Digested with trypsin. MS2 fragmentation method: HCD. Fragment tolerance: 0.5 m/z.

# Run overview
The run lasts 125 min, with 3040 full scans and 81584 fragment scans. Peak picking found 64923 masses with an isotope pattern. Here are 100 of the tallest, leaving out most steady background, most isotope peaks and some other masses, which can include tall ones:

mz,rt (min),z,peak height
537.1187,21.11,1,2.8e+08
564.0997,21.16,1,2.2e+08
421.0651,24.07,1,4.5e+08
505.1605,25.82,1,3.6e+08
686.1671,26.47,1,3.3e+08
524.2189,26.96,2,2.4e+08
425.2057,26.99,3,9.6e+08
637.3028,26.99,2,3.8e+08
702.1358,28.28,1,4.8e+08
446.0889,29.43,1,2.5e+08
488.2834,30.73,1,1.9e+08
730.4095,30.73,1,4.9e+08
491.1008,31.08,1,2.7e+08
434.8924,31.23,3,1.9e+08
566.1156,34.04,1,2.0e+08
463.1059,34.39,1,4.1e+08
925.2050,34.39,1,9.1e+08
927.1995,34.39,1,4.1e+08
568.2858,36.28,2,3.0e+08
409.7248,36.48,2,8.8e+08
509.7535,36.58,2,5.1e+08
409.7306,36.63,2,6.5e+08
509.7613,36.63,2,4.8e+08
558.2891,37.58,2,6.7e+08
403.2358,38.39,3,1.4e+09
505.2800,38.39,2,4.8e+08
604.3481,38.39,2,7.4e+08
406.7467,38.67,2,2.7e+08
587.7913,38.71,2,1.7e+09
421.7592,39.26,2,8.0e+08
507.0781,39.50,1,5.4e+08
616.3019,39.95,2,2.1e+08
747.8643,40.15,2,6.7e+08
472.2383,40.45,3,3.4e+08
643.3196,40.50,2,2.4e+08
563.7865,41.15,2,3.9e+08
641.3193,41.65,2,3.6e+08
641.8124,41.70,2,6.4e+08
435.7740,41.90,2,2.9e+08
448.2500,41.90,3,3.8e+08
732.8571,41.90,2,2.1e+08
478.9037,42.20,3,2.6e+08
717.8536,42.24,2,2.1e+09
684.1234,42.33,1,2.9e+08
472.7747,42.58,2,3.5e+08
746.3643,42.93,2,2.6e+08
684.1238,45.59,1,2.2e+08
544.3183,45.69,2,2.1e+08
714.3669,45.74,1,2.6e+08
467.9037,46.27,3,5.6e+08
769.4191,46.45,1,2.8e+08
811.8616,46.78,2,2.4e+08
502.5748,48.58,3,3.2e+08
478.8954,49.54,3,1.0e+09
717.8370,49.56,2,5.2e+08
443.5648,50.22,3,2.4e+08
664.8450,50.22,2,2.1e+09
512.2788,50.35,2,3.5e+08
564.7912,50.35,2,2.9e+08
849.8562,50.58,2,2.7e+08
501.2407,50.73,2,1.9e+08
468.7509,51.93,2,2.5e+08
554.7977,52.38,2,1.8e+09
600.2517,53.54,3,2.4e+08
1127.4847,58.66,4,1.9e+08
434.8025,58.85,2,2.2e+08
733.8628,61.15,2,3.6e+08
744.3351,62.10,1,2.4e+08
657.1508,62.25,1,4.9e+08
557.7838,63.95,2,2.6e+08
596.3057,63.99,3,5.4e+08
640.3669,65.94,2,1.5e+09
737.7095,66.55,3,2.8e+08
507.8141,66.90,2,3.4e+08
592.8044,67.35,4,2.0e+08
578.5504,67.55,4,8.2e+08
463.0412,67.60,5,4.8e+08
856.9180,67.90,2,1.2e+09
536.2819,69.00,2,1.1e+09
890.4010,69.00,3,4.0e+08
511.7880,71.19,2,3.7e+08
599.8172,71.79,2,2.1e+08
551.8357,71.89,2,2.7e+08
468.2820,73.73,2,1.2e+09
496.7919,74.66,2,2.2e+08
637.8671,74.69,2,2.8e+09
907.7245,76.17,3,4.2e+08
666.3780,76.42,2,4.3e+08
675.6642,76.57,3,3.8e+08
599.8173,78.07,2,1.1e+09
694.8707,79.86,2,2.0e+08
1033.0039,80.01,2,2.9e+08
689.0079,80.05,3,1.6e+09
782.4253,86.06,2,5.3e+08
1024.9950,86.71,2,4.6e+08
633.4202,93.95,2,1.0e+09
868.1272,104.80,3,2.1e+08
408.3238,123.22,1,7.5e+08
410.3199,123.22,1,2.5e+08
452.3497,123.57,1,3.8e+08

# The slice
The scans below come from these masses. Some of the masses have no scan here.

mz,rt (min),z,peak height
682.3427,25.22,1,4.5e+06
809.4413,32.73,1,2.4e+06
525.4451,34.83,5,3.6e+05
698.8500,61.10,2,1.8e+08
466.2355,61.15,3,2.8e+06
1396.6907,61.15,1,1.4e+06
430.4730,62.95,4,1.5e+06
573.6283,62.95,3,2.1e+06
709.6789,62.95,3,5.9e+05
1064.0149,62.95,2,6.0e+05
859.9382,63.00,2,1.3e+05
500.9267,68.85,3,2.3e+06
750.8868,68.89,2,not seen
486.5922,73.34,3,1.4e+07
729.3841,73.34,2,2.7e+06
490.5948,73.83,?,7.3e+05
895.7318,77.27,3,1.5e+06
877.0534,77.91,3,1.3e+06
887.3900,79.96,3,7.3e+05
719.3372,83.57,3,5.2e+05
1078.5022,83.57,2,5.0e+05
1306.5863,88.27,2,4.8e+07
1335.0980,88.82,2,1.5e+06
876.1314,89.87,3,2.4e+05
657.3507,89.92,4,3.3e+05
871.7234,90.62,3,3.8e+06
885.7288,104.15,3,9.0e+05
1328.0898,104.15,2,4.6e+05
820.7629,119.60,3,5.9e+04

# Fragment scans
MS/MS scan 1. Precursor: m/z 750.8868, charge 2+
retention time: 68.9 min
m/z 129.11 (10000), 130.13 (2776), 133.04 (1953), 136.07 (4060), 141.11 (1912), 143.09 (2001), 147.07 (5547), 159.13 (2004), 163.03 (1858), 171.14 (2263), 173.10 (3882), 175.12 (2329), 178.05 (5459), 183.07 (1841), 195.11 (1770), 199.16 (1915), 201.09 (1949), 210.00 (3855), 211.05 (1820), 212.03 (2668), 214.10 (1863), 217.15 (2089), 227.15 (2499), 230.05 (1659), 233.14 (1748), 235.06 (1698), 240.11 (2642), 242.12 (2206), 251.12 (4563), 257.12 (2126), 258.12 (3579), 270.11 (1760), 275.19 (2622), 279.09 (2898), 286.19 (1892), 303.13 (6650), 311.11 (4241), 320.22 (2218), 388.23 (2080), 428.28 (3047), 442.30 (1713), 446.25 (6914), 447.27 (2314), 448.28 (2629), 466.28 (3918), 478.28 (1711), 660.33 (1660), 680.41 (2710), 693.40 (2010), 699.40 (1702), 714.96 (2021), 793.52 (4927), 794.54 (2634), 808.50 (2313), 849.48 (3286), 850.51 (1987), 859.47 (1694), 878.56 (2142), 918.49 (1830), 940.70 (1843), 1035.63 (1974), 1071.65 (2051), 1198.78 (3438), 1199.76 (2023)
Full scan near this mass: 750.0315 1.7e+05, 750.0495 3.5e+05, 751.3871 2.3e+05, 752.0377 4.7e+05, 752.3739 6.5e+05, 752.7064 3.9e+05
Peptide call: (carb)-MKYWGVASFLQK (moderate)
What each peak is: y3 = 388.23 | y6 = 693.40 | y8 = 849.48 | y9 = 1035.63 | y10 = 1198.78 | b1 = 175.12 | b2 = 303.13 | b3 = 466.28 | b6 = 808.50 | y1-H2O = 129.11 | y2-H2O = 257.12 | y2-NH3 = 258.12 | b2-NH3 = 286.19 | b3-H2O = 448.28 | a1 or y1 = 147.07 | y2 or a2 = 275.19 | imm. Y = 136.07 | imm. W = 159.13 | y8 isotope = 850.51 | y10 isotope = 1199.76

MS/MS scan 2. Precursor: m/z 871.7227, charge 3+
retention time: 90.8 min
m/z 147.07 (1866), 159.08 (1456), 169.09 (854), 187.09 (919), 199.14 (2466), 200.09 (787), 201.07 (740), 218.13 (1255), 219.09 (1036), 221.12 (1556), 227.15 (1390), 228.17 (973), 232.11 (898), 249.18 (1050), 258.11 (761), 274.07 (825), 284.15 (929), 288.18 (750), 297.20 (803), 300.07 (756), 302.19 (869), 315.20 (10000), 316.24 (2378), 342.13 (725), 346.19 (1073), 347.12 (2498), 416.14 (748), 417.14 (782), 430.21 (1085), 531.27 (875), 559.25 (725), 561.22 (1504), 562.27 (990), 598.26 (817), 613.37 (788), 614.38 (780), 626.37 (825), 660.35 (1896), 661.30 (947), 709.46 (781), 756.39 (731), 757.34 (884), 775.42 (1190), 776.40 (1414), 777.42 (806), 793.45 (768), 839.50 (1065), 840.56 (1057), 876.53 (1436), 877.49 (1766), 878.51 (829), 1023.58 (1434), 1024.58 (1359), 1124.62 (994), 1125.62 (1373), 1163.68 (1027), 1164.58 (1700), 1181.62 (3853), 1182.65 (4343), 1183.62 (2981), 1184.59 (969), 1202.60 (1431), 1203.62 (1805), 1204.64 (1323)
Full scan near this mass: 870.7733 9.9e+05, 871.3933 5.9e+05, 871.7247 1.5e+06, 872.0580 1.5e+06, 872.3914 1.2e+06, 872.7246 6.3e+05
Peptide call: LLN(deam)NWDVC(cam)ADMVGTFTDTEDPAK (moderate) / LLNN(deam)WDVC(cam)ADMVGTFTDTEDPAK (very weak)
What each peak is (top candidate): y1 = 147.07 | y2 = 218.13 | y3 = 315.20 | y4 = 430.21 | y5 = 559.25 | y6 = 660.35 | y7 = 775.42 | y8 = 876.53 | y9 = 1023.58 | y10 = 1124.62 | y11 = 1181.62 | b2 = 227.15 | b3 = 342.13 | b10 = 1202.60 | y3-H2O = 297.20 | b7-NH3 = 839.50 | a2 = 199.14 | b6 or y7-H2O = 757.34 | imm. W = 159.08 | y6 isotope = 661.30

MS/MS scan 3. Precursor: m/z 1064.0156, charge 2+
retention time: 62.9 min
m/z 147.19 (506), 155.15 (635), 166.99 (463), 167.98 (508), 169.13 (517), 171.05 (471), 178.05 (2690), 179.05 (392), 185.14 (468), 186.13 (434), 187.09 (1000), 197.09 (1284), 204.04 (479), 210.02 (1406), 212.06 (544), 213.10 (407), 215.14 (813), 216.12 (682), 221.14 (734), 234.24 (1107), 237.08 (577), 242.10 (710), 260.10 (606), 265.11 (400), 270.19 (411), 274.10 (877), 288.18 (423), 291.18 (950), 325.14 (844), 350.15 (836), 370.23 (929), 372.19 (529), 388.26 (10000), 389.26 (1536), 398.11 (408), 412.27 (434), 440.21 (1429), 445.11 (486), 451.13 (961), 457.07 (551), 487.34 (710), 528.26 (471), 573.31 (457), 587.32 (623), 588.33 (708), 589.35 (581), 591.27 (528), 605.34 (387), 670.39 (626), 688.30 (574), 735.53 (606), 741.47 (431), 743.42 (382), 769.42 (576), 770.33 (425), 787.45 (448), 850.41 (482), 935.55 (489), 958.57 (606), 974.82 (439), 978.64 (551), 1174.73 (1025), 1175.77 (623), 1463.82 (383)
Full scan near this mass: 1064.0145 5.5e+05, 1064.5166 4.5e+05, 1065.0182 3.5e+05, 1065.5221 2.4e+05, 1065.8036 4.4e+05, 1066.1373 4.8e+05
Peptide call: ITYGETGGSSPVQDFTVPGSK (very strong)
What each peak is: y1 = 147.19 | y2 = 234.24 | y3 = 291.18 | y4 = 388.26 | y5 = 487.34 | y6 = 588.33 | y7 = 735.53 | y8 = 850.41 | y9 = 978.64 | y11 = 1174.73 | b2 = 215.14 | y3-NH3 = 274.10 | y4-H2O = 370.23 | b2-H2O = 197.09 | b10-H2O = 935.55 | a2 = 187.09 | a3 = 350.15 | y4 isotope = 389.26 | y11 isotope = 1175.77

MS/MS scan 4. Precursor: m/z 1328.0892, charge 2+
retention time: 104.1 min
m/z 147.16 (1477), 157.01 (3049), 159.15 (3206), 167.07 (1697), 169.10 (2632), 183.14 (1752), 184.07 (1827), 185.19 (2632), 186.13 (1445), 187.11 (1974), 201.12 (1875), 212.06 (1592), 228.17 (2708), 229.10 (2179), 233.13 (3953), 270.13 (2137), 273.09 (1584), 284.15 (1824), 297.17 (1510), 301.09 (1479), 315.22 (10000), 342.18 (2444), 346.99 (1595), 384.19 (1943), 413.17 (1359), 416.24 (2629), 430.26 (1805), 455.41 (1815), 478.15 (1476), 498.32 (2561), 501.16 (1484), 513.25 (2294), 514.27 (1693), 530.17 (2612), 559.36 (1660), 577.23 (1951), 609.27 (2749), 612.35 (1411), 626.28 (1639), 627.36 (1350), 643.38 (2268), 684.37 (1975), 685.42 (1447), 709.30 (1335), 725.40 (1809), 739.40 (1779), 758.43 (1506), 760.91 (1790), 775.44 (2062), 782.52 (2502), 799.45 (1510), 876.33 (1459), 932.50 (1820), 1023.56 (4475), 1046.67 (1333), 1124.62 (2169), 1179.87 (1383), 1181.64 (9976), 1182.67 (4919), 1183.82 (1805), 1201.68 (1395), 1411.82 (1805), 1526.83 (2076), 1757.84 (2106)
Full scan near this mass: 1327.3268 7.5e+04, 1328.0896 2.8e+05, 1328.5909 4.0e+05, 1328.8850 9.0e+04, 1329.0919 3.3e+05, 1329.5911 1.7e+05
Peptide call: (carb)-LLNNWDVC(cam)ADMVGTFTDTEDPAK (strong)
What each peak is: y1 = 147.16 | y3 = 315.22 | y4 = 430.26 | y5 = 559.36 | y7 = 775.44 | y9 = 1023.56 | y10 = 1124.62 | y11 = 1181.64 | y13 = 1411.82 | y14 = 1526.83 | y16 = 1757.84 | b1 = 157.01 | b2 = 270.13 | b3 = 384.19 | b4 = 498.32 | b5 = 684.37 | b6 = 799.45 | y2-NH3 = 201.12 | y6-NH3 = 643.38 | y7-NH3 = 758.43 | b6-NH3 = 782.52 | imm. W = 159.15 | y11 isotope = 1182.67

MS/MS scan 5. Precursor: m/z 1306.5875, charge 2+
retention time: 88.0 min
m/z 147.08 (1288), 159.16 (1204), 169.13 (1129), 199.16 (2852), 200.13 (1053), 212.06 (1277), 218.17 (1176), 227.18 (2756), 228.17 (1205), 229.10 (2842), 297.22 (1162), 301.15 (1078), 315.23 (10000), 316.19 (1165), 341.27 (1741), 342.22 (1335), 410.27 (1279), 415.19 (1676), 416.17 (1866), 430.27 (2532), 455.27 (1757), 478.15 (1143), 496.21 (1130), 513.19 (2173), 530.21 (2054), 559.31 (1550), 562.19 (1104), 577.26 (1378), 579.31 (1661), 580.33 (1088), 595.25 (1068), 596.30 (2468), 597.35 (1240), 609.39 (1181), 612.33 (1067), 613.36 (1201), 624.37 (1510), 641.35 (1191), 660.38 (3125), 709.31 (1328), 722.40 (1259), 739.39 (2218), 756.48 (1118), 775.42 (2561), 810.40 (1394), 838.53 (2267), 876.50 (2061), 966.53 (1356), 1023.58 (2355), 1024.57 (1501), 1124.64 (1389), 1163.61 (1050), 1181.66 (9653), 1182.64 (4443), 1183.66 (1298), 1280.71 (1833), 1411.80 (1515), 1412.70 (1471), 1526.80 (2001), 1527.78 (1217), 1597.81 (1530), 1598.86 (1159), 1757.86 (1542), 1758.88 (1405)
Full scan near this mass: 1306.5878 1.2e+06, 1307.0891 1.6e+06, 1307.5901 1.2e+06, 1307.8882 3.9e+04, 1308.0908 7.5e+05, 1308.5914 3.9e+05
Against scan 4, this peptide measures about 43.00 Da lighter. The peaks in common include that scan's y5, y7, y9, y10, y11, y13, y14 and y16. Shifted by that mass: that scan's b2 to 227.18, b3 to 341.27, b4 to 455.27, b5 to 641.35, b6 to 756.48.
Peptide call: LLNNWDVC(cam)ADMVGTFTDTEDPAK (very strong)
What each peak is: y1 = 147.08 | y2 = 218.17 | y3 = 315.23 | y4 = 430.27 | y5 = 559.31 | y6 = 660.38 | y7 = 775.42 | y8 = 876.50 | y9 = 1023.58 | y10 = 1124.64 | y11 = 1181.66 | y12 = 1280.71 | y13 = 1411.80 | y14 = 1526.80 | y15 = 1597.81 | y16 = 1757.86 | b2 = 227.18 | b3 = 341.27 | b4 = 455.27 | b5 = 641.35 | b6 = 756.48 | y3-H2O = 297.22 | y11-H2O = 1163.61 | b5-NH3 = 624.37 | b6-NH3 = 739.39 | b7-NH3 = 838.53 | a2 = 199.16 | a5 = 613.36 | imm. W = 159.16 | y9 isotope = 1024.57 | y11 isotope = 1182.64 | y13 isotope = 1412.70 | y14 isotope = 1527.78 | y15 isotope = 1598.86 | y16 isotope = 1758.88

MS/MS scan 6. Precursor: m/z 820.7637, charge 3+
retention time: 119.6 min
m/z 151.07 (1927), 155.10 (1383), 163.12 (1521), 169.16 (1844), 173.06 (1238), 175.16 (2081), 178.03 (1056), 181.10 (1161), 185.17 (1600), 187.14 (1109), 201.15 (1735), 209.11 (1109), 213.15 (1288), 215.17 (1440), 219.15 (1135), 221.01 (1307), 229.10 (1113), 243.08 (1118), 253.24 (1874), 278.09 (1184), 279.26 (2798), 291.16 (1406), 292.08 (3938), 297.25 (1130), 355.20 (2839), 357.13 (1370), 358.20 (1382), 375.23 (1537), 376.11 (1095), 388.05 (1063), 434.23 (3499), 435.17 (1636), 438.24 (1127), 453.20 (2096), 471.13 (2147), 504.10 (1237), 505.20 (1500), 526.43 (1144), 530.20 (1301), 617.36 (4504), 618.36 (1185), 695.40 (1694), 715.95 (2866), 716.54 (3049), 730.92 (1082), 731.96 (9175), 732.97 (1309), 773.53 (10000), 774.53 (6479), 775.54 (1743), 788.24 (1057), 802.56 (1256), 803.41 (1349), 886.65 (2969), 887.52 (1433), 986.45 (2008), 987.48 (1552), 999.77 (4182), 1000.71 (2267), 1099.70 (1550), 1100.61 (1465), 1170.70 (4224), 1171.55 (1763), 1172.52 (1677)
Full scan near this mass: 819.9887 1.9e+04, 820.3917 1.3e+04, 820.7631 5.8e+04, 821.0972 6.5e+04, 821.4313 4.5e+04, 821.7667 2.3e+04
Peptide call: YGAPPDQAADLAYQLLGVLESLR (very strong)
What each peak is: y1 = 175.16 | y3 = 375.23 | y5 = 617.36 | y6 = 716.54 | y7 = 773.53 | y8 = 886.65 | y9 = 999.77 | b2 = 221.01 | b3 = 292.08 | b10 = 986.45 | b11 = 1099.70 | b12 = 1170.70 | b15^2 = 788.24 | y5 isotope = 618.36 | y7 isotope = 774.53 | y8 isotope = 887.52 | b10 isotope = 987.48 | y9 isotope = 1000.71 | b12 isotope = 1171.55

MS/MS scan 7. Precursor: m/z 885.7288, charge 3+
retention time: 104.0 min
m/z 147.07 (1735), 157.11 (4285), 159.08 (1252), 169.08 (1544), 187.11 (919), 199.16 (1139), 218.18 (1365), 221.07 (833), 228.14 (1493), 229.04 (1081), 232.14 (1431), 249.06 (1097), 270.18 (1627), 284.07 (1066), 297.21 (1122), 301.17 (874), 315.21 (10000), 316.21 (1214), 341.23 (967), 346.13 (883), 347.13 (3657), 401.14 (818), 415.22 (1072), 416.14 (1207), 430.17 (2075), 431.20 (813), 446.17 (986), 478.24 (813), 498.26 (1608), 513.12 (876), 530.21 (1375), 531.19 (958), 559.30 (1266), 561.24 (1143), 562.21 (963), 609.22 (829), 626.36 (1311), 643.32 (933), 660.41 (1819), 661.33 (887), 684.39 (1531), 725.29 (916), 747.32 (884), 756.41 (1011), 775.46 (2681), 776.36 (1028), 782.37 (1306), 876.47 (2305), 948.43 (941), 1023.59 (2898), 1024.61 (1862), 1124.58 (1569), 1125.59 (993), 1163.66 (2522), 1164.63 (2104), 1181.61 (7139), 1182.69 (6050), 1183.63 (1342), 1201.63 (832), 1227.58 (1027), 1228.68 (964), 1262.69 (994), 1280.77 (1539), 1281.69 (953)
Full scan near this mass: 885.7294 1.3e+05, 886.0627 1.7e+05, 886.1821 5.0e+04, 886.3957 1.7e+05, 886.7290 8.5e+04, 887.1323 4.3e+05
Same neutral mass as scan 4, in a different charge state and at about the same time. Recurring here: scan 4's y1, y3, y4, y5, y7, y9, y10 and y11.
Peptide call: (carb)-LLNNWDVC(cam)ADMVGTFTDTEDPAK (strong)
What each peak is: y1 = 147.07 | y2 = 218.18 | y3 = 315.21 | y4 = 430.17 | y5 = 559.30 | y6 = 660.41 | y7 = 775.46 | y8 = 876.47 | y9 = 1023.59 | y10 = 1124.58 | y11 = 1181.61 | y12 = 1280.77 | b1 = 157.11 | b2 = 270.18 | b4 = 498.26 | b5 = 684.39 | y3-H2O = 297.21 | y6-NH3 = 643.32 | b6-NH3 = 782.37 | b10-NH3 = 1227.58 | imm. W = 159.08 | y4 isotope = 431.20 | y6 isotope = 661.33 | y7 isotope = 776.36 | y9 isotope = 1024.61 | y10 isotope = 1125.59 | y11 isotope = 1182.69 | b10-NH3 isotope = 1228.68 | y12 isotope = 1281.69

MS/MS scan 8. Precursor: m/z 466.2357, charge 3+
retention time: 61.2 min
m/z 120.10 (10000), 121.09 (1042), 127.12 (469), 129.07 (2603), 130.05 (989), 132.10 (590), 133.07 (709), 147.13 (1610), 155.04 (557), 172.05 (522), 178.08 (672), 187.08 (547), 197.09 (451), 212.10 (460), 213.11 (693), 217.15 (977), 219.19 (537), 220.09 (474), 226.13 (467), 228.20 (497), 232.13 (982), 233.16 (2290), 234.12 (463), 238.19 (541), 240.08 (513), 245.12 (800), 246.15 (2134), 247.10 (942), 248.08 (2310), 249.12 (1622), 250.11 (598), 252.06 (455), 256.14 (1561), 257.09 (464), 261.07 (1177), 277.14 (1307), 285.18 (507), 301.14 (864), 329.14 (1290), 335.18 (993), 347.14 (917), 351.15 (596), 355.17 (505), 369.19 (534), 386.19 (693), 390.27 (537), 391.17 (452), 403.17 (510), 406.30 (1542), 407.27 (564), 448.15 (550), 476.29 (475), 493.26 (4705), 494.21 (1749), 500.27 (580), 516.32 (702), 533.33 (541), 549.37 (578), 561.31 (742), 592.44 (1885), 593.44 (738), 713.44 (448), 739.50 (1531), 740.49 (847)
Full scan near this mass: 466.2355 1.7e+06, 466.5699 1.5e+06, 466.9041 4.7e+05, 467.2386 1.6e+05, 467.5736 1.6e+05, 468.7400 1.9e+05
Peptide call: IFENGPFVSC(cam)VK (very strong)
What each peak is: y1 = 147.13 | y2 = 246.15 | y3 = 406.30 | y4 = 493.26 | y5 = 592.44 | y6 = 739.50 | b2 = 261.07 | b3 = 390.27 | b5 = 561.31 | y1-H2O = 129.07 | a2 = 233.16 | imm. F = 120.10 | y3 isotope = 407.27 | y4 isotope = 494.21 | y5 isotope = 593.44 | y6 isotope = 740.49

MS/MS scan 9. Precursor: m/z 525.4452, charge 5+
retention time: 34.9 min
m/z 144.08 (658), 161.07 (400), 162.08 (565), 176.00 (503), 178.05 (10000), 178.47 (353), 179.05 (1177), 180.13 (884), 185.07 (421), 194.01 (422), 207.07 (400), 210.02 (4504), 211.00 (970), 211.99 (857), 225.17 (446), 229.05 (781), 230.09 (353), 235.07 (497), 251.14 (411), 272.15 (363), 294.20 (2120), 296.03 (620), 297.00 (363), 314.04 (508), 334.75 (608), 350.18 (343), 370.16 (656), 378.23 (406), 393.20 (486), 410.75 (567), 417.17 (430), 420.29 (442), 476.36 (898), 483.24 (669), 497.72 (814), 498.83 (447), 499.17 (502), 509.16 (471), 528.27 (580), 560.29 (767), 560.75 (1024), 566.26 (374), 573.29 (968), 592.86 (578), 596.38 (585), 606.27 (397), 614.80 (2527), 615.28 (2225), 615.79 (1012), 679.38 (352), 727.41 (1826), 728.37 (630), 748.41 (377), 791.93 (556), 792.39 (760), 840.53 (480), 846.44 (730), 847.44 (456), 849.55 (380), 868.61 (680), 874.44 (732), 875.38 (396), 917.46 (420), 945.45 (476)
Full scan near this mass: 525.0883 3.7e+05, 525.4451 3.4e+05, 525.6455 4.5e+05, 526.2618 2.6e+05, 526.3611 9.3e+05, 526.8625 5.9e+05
Peptide call: C(pyrocam)IC(cam)RPGFAPSHEPHHC(cam)TPARPR (moderate)
What each peak is: y2 = 272.15 | y5 = 596.38 | y8^2 = 497.72 | y10^2 = 614.80 | y14^3 = 560.75 | b3 = 417.17 | b4 = 573.29 | b6 = 727.41 | b7 = 874.44 | b8 = 945.45 | b6 isotope = 728.37 | b7 isotope = 875.38

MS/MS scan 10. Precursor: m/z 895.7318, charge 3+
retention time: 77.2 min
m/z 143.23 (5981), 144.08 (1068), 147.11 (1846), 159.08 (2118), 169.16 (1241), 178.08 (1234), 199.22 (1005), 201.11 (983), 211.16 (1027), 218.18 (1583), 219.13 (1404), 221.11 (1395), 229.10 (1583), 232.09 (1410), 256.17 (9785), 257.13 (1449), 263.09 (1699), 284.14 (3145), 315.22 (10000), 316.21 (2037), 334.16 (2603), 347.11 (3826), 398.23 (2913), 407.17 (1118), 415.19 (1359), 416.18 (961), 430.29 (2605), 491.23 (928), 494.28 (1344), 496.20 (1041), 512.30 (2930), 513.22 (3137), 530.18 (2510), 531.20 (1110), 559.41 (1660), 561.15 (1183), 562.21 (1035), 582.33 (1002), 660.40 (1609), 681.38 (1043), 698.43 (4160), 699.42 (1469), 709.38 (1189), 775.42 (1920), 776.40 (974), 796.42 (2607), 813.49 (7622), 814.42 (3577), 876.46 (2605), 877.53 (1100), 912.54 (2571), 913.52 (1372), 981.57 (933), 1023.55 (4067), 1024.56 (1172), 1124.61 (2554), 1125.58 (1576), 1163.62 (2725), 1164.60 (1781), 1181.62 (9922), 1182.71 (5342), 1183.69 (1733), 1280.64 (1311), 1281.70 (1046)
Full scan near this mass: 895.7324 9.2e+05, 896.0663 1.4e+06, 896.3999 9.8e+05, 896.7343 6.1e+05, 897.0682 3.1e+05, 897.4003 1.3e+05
Compared with scan 5, this peptide measures about 73.01 Da heavier. Shared peaks include scan 5's y5, y6, y7, y8, y9, y10, y11 and y12.
Peptide call: (cam)-LLNNWDVC(cam)ADM(ox)VGTFTDTEDPAK (moderate)
What each peak is: y1 = 147.11 | y2 = 218.18 | y3 = 315.22 | y4 = 430.29 | y5 = 559.41 | y6 = 660.40 | y7 = 775.42 | y8 = 876.46 | y9 = 1023.55 | y10 = 1124.61 | y11 = 1181.62 | y12 = 1280.64 | b2 = 284.14 | b3 = 398.23 | b5 = 698.43 | b6 = 813.49 | b7 = 912.54 | y11-H2O = 1163.62 | y11-H2O^2 = 582.33 | b4-H2O = 494.28 | b5-NH3 = 681.38 | b6-NH3 = 796.42 | a1 = 143.23 | a2 = 256.17 | b4 or y9^2 = 512.30 | imm. W = 159.08 | b5 isotope = 699.42 | y7 isotope = 776.40 | b6 isotope = 814.42 | y8 isotope = 877.53 | b7 isotope = 913.52 | y9 isotope = 1024.56 | y11-H2O isotope = 1164.60 | y11 isotope = 1182.71 | y12 isotope = 1281.70

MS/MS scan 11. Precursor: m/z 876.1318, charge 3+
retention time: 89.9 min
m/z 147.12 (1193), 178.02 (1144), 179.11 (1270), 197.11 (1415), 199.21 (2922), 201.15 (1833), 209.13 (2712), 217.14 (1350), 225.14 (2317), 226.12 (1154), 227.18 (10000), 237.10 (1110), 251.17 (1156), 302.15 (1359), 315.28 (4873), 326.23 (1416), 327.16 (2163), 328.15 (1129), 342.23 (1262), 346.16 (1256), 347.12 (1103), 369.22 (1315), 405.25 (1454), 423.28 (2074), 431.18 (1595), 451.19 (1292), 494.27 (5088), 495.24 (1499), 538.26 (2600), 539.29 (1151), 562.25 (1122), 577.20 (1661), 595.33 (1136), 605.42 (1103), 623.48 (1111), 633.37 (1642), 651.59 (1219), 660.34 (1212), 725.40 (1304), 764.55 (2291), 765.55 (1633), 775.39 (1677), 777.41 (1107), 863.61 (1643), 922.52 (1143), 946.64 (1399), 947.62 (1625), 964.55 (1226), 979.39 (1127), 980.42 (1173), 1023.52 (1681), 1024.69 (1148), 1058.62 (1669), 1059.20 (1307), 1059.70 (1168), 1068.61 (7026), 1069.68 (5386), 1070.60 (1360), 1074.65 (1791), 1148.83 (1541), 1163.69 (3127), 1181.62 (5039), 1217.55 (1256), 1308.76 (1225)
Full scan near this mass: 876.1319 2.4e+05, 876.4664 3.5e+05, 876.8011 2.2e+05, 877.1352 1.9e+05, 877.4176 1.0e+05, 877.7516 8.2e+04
Peptide call: LLSHSLLVTLAC(cam)HLPNDFTPAVHA (very strong)
What each peak is: y3 = 326.23 | y5 = 494.27 | y6 = 595.33 | y10 = 1068.61 | y11 = 1181.62 | y14^2 = 775.39 | b4 = 451.19 | b5 = 538.26 | b7 = 764.55 | b8 = 863.61 | b9 = 964.55 | b11 = 1148.83 | b12 = 1308.76 | b6-H2O = 633.37 | b9-H2O = 946.64 | a2 or y4^2 = 199.21 | y2-H2O or b2-H2O = 209.13 | y2 or b2 = 227.18 | a4 or b8-H2O^2 = 423.28 | y5 isotope = 495.24 | b5 isotope = 539.29 | y10 isotope = 1069.68

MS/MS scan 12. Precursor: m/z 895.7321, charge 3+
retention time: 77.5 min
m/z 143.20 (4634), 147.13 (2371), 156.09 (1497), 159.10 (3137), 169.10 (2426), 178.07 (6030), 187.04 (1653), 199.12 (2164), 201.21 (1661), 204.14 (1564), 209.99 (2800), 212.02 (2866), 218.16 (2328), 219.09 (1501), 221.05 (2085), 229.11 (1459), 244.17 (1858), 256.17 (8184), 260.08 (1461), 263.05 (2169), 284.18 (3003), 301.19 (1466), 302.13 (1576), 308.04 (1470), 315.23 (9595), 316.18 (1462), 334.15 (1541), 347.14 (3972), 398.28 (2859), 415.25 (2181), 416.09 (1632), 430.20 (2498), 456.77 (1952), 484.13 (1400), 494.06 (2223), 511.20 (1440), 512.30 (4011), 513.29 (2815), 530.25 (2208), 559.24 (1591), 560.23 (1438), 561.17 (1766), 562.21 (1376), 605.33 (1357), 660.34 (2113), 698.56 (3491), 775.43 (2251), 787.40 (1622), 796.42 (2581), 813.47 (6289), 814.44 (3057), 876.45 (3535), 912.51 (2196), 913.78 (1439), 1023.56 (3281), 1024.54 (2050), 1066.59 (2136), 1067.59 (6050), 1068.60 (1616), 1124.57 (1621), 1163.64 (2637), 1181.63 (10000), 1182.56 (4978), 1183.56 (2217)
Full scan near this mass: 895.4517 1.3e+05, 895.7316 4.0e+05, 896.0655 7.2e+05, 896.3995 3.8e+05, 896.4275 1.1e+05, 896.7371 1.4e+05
Compared with scan 5, the neutral mass is about 73.01 Da heavier. The peaks in common include scan 5's y4, y5, y6, y7, y8, y9, y10 and y11.
Peptide call: (cam)-LLNNWDVC(cam)ADM(ox)VGTFTDTEDPAK (moderate)
What each peak is: y1 = 147.13 | y2 = 218.16 | y3 = 315.23 | y4 = 430.20 | y5 = 559.24 | y6 = 660.34 | y7 = 775.43 | y8 = 876.45 | y9 = 1023.56 | y10 = 1124.57 | y11 = 1181.63 | b2 = 284.18 | b3 = 398.28 | b4 = 512.30 | b6 = 813.47 | b7 = 912.51 | y2-NH3 = 201.21 | b6-NH3 = 796.42 | a1 = 143.20 | a2 = 256.17 | imm. W = 159.10 | b6 isotope = 814.44 | y9 isotope = 1024.54 | y11 isotope = 1182.56

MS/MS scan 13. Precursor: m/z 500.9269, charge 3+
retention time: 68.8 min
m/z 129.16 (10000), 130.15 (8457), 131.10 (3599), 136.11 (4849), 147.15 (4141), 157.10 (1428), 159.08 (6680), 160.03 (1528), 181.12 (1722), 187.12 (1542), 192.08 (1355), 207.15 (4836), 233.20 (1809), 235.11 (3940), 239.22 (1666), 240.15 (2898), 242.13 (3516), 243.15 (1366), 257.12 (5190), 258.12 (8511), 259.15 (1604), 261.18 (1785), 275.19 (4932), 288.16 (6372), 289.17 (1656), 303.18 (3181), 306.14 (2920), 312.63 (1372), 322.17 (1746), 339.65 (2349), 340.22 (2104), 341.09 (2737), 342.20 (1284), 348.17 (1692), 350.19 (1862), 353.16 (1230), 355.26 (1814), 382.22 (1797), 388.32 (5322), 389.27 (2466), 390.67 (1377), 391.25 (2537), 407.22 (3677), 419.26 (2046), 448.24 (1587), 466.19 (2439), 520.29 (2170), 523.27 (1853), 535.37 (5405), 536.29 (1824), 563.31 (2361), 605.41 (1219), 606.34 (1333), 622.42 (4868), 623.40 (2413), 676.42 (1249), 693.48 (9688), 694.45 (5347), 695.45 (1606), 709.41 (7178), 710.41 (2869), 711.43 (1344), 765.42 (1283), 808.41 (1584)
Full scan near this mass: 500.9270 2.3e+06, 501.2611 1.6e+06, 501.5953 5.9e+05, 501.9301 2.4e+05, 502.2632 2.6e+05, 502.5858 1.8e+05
Peptide call: (carb)-MKYWGVASFLQK (moderate)
What each peak is: y1 = 147.15 | y2 = 275.19 | y3 = 388.32 | y4 = 535.37 | y5 = 622.42 | y6 = 693.48 | b2 = 303.18 | b3 = 466.19 | b5 = 709.41 | b5^2 = 355.26 | b6 = 808.41 | y1-H2O = 129.16 | y6-NH3 = 676.42 | b3-H2O = 448.24 | imm. Y = 136.11 | imm. W = 159.08 | y4 isotope = 536.29 | y5 isotope = 623.40 | y6 isotope = 694.45 | b5 isotope = 710.41

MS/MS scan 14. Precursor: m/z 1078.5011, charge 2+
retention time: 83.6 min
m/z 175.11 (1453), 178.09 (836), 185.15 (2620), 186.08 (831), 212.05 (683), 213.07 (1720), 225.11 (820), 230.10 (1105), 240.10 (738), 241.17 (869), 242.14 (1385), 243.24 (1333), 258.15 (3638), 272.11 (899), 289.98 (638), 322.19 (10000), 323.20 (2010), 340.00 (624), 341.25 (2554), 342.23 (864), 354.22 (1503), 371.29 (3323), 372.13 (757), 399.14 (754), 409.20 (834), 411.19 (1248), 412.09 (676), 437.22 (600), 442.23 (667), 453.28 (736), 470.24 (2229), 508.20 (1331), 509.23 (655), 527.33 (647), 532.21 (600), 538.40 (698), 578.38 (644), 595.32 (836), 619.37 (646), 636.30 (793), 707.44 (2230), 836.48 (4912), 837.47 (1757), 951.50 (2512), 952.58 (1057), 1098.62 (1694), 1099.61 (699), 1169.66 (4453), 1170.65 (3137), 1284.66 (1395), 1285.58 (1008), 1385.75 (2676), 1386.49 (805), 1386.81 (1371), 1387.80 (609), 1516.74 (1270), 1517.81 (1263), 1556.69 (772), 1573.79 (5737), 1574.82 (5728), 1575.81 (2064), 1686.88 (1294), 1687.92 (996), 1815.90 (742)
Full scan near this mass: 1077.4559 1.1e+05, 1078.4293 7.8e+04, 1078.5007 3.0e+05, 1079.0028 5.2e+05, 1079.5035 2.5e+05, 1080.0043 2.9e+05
Peptide call: VLQELGMTDAFDEAQADFR (very strong)
What each peak is: y1 = 175.11 | y2 = 322.19 | y3 = 437.22 | y4 = 508.20 | y5 = 636.30 | y6 = 707.44 | y7 = 836.48 | y8 = 951.50 | y9 = 1098.62 | y10 = 1169.66 | y11 = 1284.66 | y12 = 1385.75 | y13 = 1516.74 | y14 = 1573.79 | y15 = 1686.88 | y16 = 1815.90 | b2 = 213.07 | b3 = 341.25 | b4 = 470.24 | y5-NH3 = 619.37 | y14-NH3 = 1556.69 | b4-NH3 = 453.28 | a2 = 185.15 | a4 = 442.23 | y7 isotope = 837.47 | y8 isotope = 952.58 | y9 isotope = 1099.61 | y10 isotope = 1170.65 | y11 isotope = 1285.58 | y13 isotope = 1517.81 | y14 isotope = 1574.82 | y15 isotope = 1687.92

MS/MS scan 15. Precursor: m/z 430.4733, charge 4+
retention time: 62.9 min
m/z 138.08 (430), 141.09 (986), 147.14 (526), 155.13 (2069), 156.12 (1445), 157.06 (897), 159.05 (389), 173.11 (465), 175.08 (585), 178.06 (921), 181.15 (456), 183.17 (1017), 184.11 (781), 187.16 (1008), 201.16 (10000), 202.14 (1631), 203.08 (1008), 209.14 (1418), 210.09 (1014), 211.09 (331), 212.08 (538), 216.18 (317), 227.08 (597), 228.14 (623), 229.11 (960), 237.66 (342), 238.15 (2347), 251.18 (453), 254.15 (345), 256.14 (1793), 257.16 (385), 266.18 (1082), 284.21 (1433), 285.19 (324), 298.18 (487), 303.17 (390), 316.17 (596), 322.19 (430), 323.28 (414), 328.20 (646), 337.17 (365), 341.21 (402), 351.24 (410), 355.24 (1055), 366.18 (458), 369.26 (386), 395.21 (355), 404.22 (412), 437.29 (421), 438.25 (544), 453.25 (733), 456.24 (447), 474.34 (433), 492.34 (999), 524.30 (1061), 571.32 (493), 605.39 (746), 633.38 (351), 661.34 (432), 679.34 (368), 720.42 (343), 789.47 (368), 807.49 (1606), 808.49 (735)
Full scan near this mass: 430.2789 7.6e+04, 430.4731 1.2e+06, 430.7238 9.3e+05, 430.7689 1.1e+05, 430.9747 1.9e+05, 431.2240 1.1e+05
Peptide call: DLPGTLSDLSDLHAHK (very strong)
What each peak is: y1 = 147.14 | y2 = 284.21 | y3 = 355.24 | y3^2 = 178.06 | y4 = 492.34 | y5 = 605.39 | y6 = 720.42 | y7 = 807.49 | b2 = 229.11 | y2-H2O = 266.18 | y4-H2O = 474.34 | y7-H2O = 789.47 | a2 = 201.16 | a3 = 298.18 | y7 isotope = 808.49

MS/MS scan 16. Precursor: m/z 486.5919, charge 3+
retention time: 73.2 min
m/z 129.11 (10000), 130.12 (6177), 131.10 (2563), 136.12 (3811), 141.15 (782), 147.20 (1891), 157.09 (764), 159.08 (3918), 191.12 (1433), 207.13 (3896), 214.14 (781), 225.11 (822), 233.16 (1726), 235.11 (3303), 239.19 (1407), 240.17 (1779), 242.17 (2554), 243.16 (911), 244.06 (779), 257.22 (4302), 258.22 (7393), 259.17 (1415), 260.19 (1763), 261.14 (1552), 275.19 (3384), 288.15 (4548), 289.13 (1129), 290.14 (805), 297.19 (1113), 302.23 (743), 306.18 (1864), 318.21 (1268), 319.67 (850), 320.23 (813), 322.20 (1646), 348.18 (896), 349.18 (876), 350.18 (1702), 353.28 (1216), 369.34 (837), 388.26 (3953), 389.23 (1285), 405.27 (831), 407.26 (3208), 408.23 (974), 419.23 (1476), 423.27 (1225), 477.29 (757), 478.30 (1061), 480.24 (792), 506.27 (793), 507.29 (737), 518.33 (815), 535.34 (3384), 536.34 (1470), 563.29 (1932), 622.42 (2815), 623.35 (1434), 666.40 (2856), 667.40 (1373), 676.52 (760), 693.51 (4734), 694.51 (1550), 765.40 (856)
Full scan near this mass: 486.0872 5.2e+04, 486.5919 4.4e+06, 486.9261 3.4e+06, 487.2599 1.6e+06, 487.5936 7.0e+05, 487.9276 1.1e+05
Peptide call: MKYWGVASFLQK (very strong)
What each peak is: y1 = 147.20 | y2 = 275.19 | y3 = 388.26 | y4 = 535.34 | y5 = 622.42 | y6 = 693.51 | b2 = 260.19 | b3 = 423.27 | b5 = 666.40 | b6 = 765.40 | y1-H2O = 129.11 | y2-H2O = 257.22 | y2-NH3 = 258.22 | b2-H2O = 242.17 | b3-H2O = 405.27 | y9^2 or y4-NH3 = 518.33 | imm. Y = 136.12 | imm. W = 159.08 | y3 isotope = 389.23 | y4 isotope = 536.34 | y5 isotope = 623.35 | b5 isotope = 667.40 | y6 isotope = 694.51

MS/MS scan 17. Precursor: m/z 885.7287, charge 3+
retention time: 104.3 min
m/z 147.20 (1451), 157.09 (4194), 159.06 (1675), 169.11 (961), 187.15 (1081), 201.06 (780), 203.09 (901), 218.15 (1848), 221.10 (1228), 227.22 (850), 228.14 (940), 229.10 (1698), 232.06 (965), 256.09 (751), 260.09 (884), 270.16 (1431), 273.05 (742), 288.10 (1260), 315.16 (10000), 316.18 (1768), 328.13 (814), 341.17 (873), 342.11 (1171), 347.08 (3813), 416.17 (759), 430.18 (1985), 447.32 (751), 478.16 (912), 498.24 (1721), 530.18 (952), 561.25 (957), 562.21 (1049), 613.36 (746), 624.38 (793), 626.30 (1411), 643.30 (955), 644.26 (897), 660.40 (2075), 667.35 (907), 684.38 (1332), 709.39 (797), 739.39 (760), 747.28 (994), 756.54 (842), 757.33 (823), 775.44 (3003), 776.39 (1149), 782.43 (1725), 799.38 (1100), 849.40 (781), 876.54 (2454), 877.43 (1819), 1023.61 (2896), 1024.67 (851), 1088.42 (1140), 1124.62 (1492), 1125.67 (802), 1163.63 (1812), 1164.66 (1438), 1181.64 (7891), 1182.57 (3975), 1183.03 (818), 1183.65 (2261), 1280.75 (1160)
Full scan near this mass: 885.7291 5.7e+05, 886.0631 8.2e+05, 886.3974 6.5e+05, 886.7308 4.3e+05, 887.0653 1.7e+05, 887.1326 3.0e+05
The same precursor as scan 7 and at about the same time. Shared peaks include scan 7's y4, y6, y7, y8, y9, y10, y11 and y12.
Peptide call: (carb)-LLNNWDVC(cam)ADMVGTFTDTEDPAK (strong)
What each peak is: y1 = 147.20 | y2 = 218.15 | y3 = 315.16 | y4 = 430.18 | y6 = 660.40 | y7 = 775.44 | y8 = 876.54 | y9 = 1023.61 | y10 = 1124.62 | y11 = 1181.64 | y12 = 1280.75 | b1 = 157.09 | b2 = 270.16 | b4 = 498.24 | b5 = 684.38 | y2-NH3 = 201.06 | y6-NH3 = 643.30 | b5-NH3 = 667.35 | b6-NH3 = 782.43 | b6 or y15^2 = 799.38 | imm. W = 159.06 | y7 isotope = 776.39 | y9 isotope = 1024.67 | y10 isotope = 1125.67 | y11 isotope = 1182.57

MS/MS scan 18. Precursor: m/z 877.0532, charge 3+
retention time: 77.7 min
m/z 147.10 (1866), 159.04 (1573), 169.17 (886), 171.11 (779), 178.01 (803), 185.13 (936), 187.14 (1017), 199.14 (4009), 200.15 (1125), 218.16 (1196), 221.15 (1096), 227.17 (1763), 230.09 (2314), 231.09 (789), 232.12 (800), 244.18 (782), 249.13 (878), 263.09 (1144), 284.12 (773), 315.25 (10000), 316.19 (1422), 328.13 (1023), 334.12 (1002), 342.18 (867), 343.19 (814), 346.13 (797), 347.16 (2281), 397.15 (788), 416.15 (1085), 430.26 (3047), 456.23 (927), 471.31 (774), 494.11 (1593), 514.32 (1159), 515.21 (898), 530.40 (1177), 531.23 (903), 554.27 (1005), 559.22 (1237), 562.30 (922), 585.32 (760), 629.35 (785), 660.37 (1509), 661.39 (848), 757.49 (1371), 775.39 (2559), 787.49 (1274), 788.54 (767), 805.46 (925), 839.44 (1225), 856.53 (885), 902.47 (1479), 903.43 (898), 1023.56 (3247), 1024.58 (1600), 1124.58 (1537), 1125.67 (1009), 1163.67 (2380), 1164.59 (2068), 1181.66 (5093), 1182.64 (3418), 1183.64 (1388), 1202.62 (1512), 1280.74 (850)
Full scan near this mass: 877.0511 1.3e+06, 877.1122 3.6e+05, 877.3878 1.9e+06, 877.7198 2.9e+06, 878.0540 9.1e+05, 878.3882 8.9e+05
Compared with scan 5, the neutral mass is about 16.98 Da heavier. Recurring here: that scan's y4, y5, y6, y7, y9, y10, y11 and y12.
Peptide call: LLN(deam)NWDVC(cam)ADM(ox)VGTFTDTEDPAK (moderate) / LLNN(deam)WDVC(cam)ADM(ox)VGTFTDTEDPAK (very weak)
What each peak is (top candidate): y1 = 147.10 | y2 = 218.16 | y3 = 315.25 | y4 = 430.26 | y5 = 559.22 | y6 = 660.37 | y7 = 775.39 | y9 = 1023.56 | y10 = 1124.58 | y11 = 1181.66 | y12 = 1280.74 | b2 = 227.17 | b3 = 342.18 | b4 = 456.23 | b6 = 757.49 | b7 = 856.53 | b7-NH3 = 839.44 | a2 = 199.14 | imm. W = 159.04 | y6 isotope = 661.39 | y9 isotope = 1024.58 | y10 isotope = 1125.67 | y11 isotope = 1182.64

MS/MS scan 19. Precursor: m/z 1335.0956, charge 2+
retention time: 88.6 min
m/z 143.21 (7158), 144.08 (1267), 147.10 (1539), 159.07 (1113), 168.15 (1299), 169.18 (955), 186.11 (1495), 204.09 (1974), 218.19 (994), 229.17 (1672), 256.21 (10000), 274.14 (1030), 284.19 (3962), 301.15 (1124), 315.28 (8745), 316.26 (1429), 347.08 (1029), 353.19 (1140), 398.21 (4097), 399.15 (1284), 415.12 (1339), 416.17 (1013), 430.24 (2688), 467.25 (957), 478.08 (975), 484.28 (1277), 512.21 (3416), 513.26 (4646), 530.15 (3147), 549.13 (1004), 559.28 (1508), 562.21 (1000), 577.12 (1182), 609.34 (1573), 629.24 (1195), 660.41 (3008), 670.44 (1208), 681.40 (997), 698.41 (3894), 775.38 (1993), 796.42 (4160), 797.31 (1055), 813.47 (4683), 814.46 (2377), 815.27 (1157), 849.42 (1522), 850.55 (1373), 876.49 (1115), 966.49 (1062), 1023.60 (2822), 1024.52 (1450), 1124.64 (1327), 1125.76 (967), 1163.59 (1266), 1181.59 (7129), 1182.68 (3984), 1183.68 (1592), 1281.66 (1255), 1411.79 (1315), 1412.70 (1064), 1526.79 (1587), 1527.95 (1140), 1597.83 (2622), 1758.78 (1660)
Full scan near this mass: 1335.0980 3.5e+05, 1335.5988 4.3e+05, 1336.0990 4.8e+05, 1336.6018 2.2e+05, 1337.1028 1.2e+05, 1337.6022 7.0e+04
Against scan 5, the neutral mass is about 57.02 Da heavier. The peaks in common include that scan's y7, y8, y9, y10, y11, y13, y14 and y15. Shifted by that mass: scan 5's b2 to 284.19, b3 to 398.21, b4 to 512.21, b5 to 698.41, b6 to 813.47.
Peptide call: (cam)-LLNNWDVC(cam)ADMVGTFTDTEDPAK (moderate)
What each peak is: y1 = 147.10 | y2 = 218.19 | y3 = 315.28 | y4 = 430.24 | y5 = 559.28 | y6 = 660.41 | y7 = 775.38 | y8 = 876.49 | y9 = 1023.60 | y10 = 1124.64 | y11 = 1181.59 | y13 = 1411.79 | y14 = 1526.79 | y15 = 1597.83 | b2 = 284.19 | b3 = 398.21 | b4 = 512.21 | b5 = 698.41 | b6 = 813.47 | y11-H2O = 1163.59 | b5-NH3 = 681.40 | b6-NH3 = 796.42 | a1 = 143.21 | a2 = 256.21 | a4 = 484.28 | a5 = 670.44 | imm. W = 159.07 | b3 isotope = 399.15 | b6-NH3 isotope = 797.31 | b6 isotope = 814.46 | y9 isotope = 1024.52 | y10 isotope = 1125.76 | y11 isotope = 1182.68 | y13 isotope = 1412.70 | y14 isotope = 1527.95

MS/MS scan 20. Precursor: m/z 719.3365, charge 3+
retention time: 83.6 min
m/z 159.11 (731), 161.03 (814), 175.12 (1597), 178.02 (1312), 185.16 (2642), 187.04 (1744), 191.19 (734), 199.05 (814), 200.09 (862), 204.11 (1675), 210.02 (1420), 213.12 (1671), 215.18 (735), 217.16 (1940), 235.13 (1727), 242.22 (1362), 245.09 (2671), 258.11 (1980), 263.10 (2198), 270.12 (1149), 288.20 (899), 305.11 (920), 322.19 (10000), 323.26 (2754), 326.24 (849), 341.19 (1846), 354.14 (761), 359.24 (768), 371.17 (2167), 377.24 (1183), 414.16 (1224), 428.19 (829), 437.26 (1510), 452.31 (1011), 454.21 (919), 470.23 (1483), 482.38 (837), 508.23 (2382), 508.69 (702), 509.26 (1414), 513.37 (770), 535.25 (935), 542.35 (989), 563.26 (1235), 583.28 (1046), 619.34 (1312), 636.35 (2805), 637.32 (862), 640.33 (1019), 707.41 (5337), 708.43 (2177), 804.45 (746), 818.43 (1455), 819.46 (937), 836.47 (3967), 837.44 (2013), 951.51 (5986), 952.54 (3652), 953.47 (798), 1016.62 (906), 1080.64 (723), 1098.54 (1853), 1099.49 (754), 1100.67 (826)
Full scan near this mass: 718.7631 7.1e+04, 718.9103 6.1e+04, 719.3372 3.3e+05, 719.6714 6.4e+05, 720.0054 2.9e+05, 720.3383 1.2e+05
Same neutral mass as scan 14, at another charge and at about the same time. Recurring here: scan 14's y2, y3, y4, y5, y6, y7, y8 and y9.
Peptide call: VLQELGMTDAFDEAQADFR (very strong)
What each peak is: y1 = 175.12 | y2 = 322.19 | y3 = 437.26 | y4 = 508.23 | y5 = 636.35 | y6 = 707.41 | y6^2 = 354.14 | y7 = 836.47 | y8 = 951.51 | y9 = 1098.54 | b2 = 213.12 | b3 = 341.19 | b4 = 470.23 | b5 = 583.28 | b6 = 640.33 | y5-NH3 = 619.34 | y7-H2O = 818.43 | y9-H2O = 1080.64 | b4-H2O = 452.31 | a2 = 185.16 | y5 isotope = 637.32 | y6 isotope = 708.43 | y7-H2O isotope = 819.46 | y7 isotope = 837.44 | y8 isotope = 952.54 | y9 isotope = 1099.49

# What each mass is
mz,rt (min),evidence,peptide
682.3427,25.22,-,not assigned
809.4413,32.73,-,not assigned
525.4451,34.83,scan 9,C(pyrocam)IC(cam)RPGFAPSHEPHHC(cam)TPARPR (uncertain)
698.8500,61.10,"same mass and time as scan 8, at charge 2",IFENGPFVSC(cam)VK
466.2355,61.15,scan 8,IFENGPFVSC(cam)VK
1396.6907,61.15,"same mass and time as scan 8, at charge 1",IFENGPFVSC(cam)VK
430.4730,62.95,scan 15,DLPGTLSDLSDLHAHK
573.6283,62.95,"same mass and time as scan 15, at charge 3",DLPGTLSDLSDLHAHK
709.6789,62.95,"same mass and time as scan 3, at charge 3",ITYGETGGSSPVQDFTVPGSK
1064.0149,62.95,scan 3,ITYGETGGSSPVQDFTVPGSK
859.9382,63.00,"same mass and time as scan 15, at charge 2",DLPGTLSDLSDLHAHK
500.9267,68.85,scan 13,(carb)-MKYWGVASFLQK (uncertain)
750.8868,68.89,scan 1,(carb)-MKYWGVASFLQK (uncertain)
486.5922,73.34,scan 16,MKYWGVASFLQK
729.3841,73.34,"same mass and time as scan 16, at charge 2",MKYWGVASFLQK
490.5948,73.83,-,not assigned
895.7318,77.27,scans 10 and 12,(cam)-LLNNWDVC(cam)ADM(ox)VGTFTDTEDPAK (uncertain)
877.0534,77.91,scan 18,LLN(deam)NWDVC(cam)ADM(ox)VGTFTDTEDPAK (site uncertain)
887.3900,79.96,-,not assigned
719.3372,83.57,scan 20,VLQELGMTDAFDEAQADFR
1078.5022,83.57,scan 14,VLQELGMTDAFDEAQADFR
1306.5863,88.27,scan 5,LLNNWDVC(cam)ADMVGTFTDTEDPAK
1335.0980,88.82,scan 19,(cam)-LLNNWDVC(cam)ADMVGTFTDTEDPAK (uncertain)
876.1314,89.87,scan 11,LLSHSLLVTLAC(cam)HLPNDFTPAVHA
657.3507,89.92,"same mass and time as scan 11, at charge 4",LLSHSLLVTLAC(cam)HLPNDFTPAVHA
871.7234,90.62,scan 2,LLN(deam)NWDVC(cam)ADMVGTFTDTEDPAK (site uncertain)
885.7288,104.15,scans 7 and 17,(carb)-LLNNWDVC(cam)ADMVGTFTDTEDPAK
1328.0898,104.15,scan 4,(carb)-LLNNWDVC(cam)ADMVGTFTDTEDPAK
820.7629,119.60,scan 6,YGAPPDQAADLAYQLLGVLESLR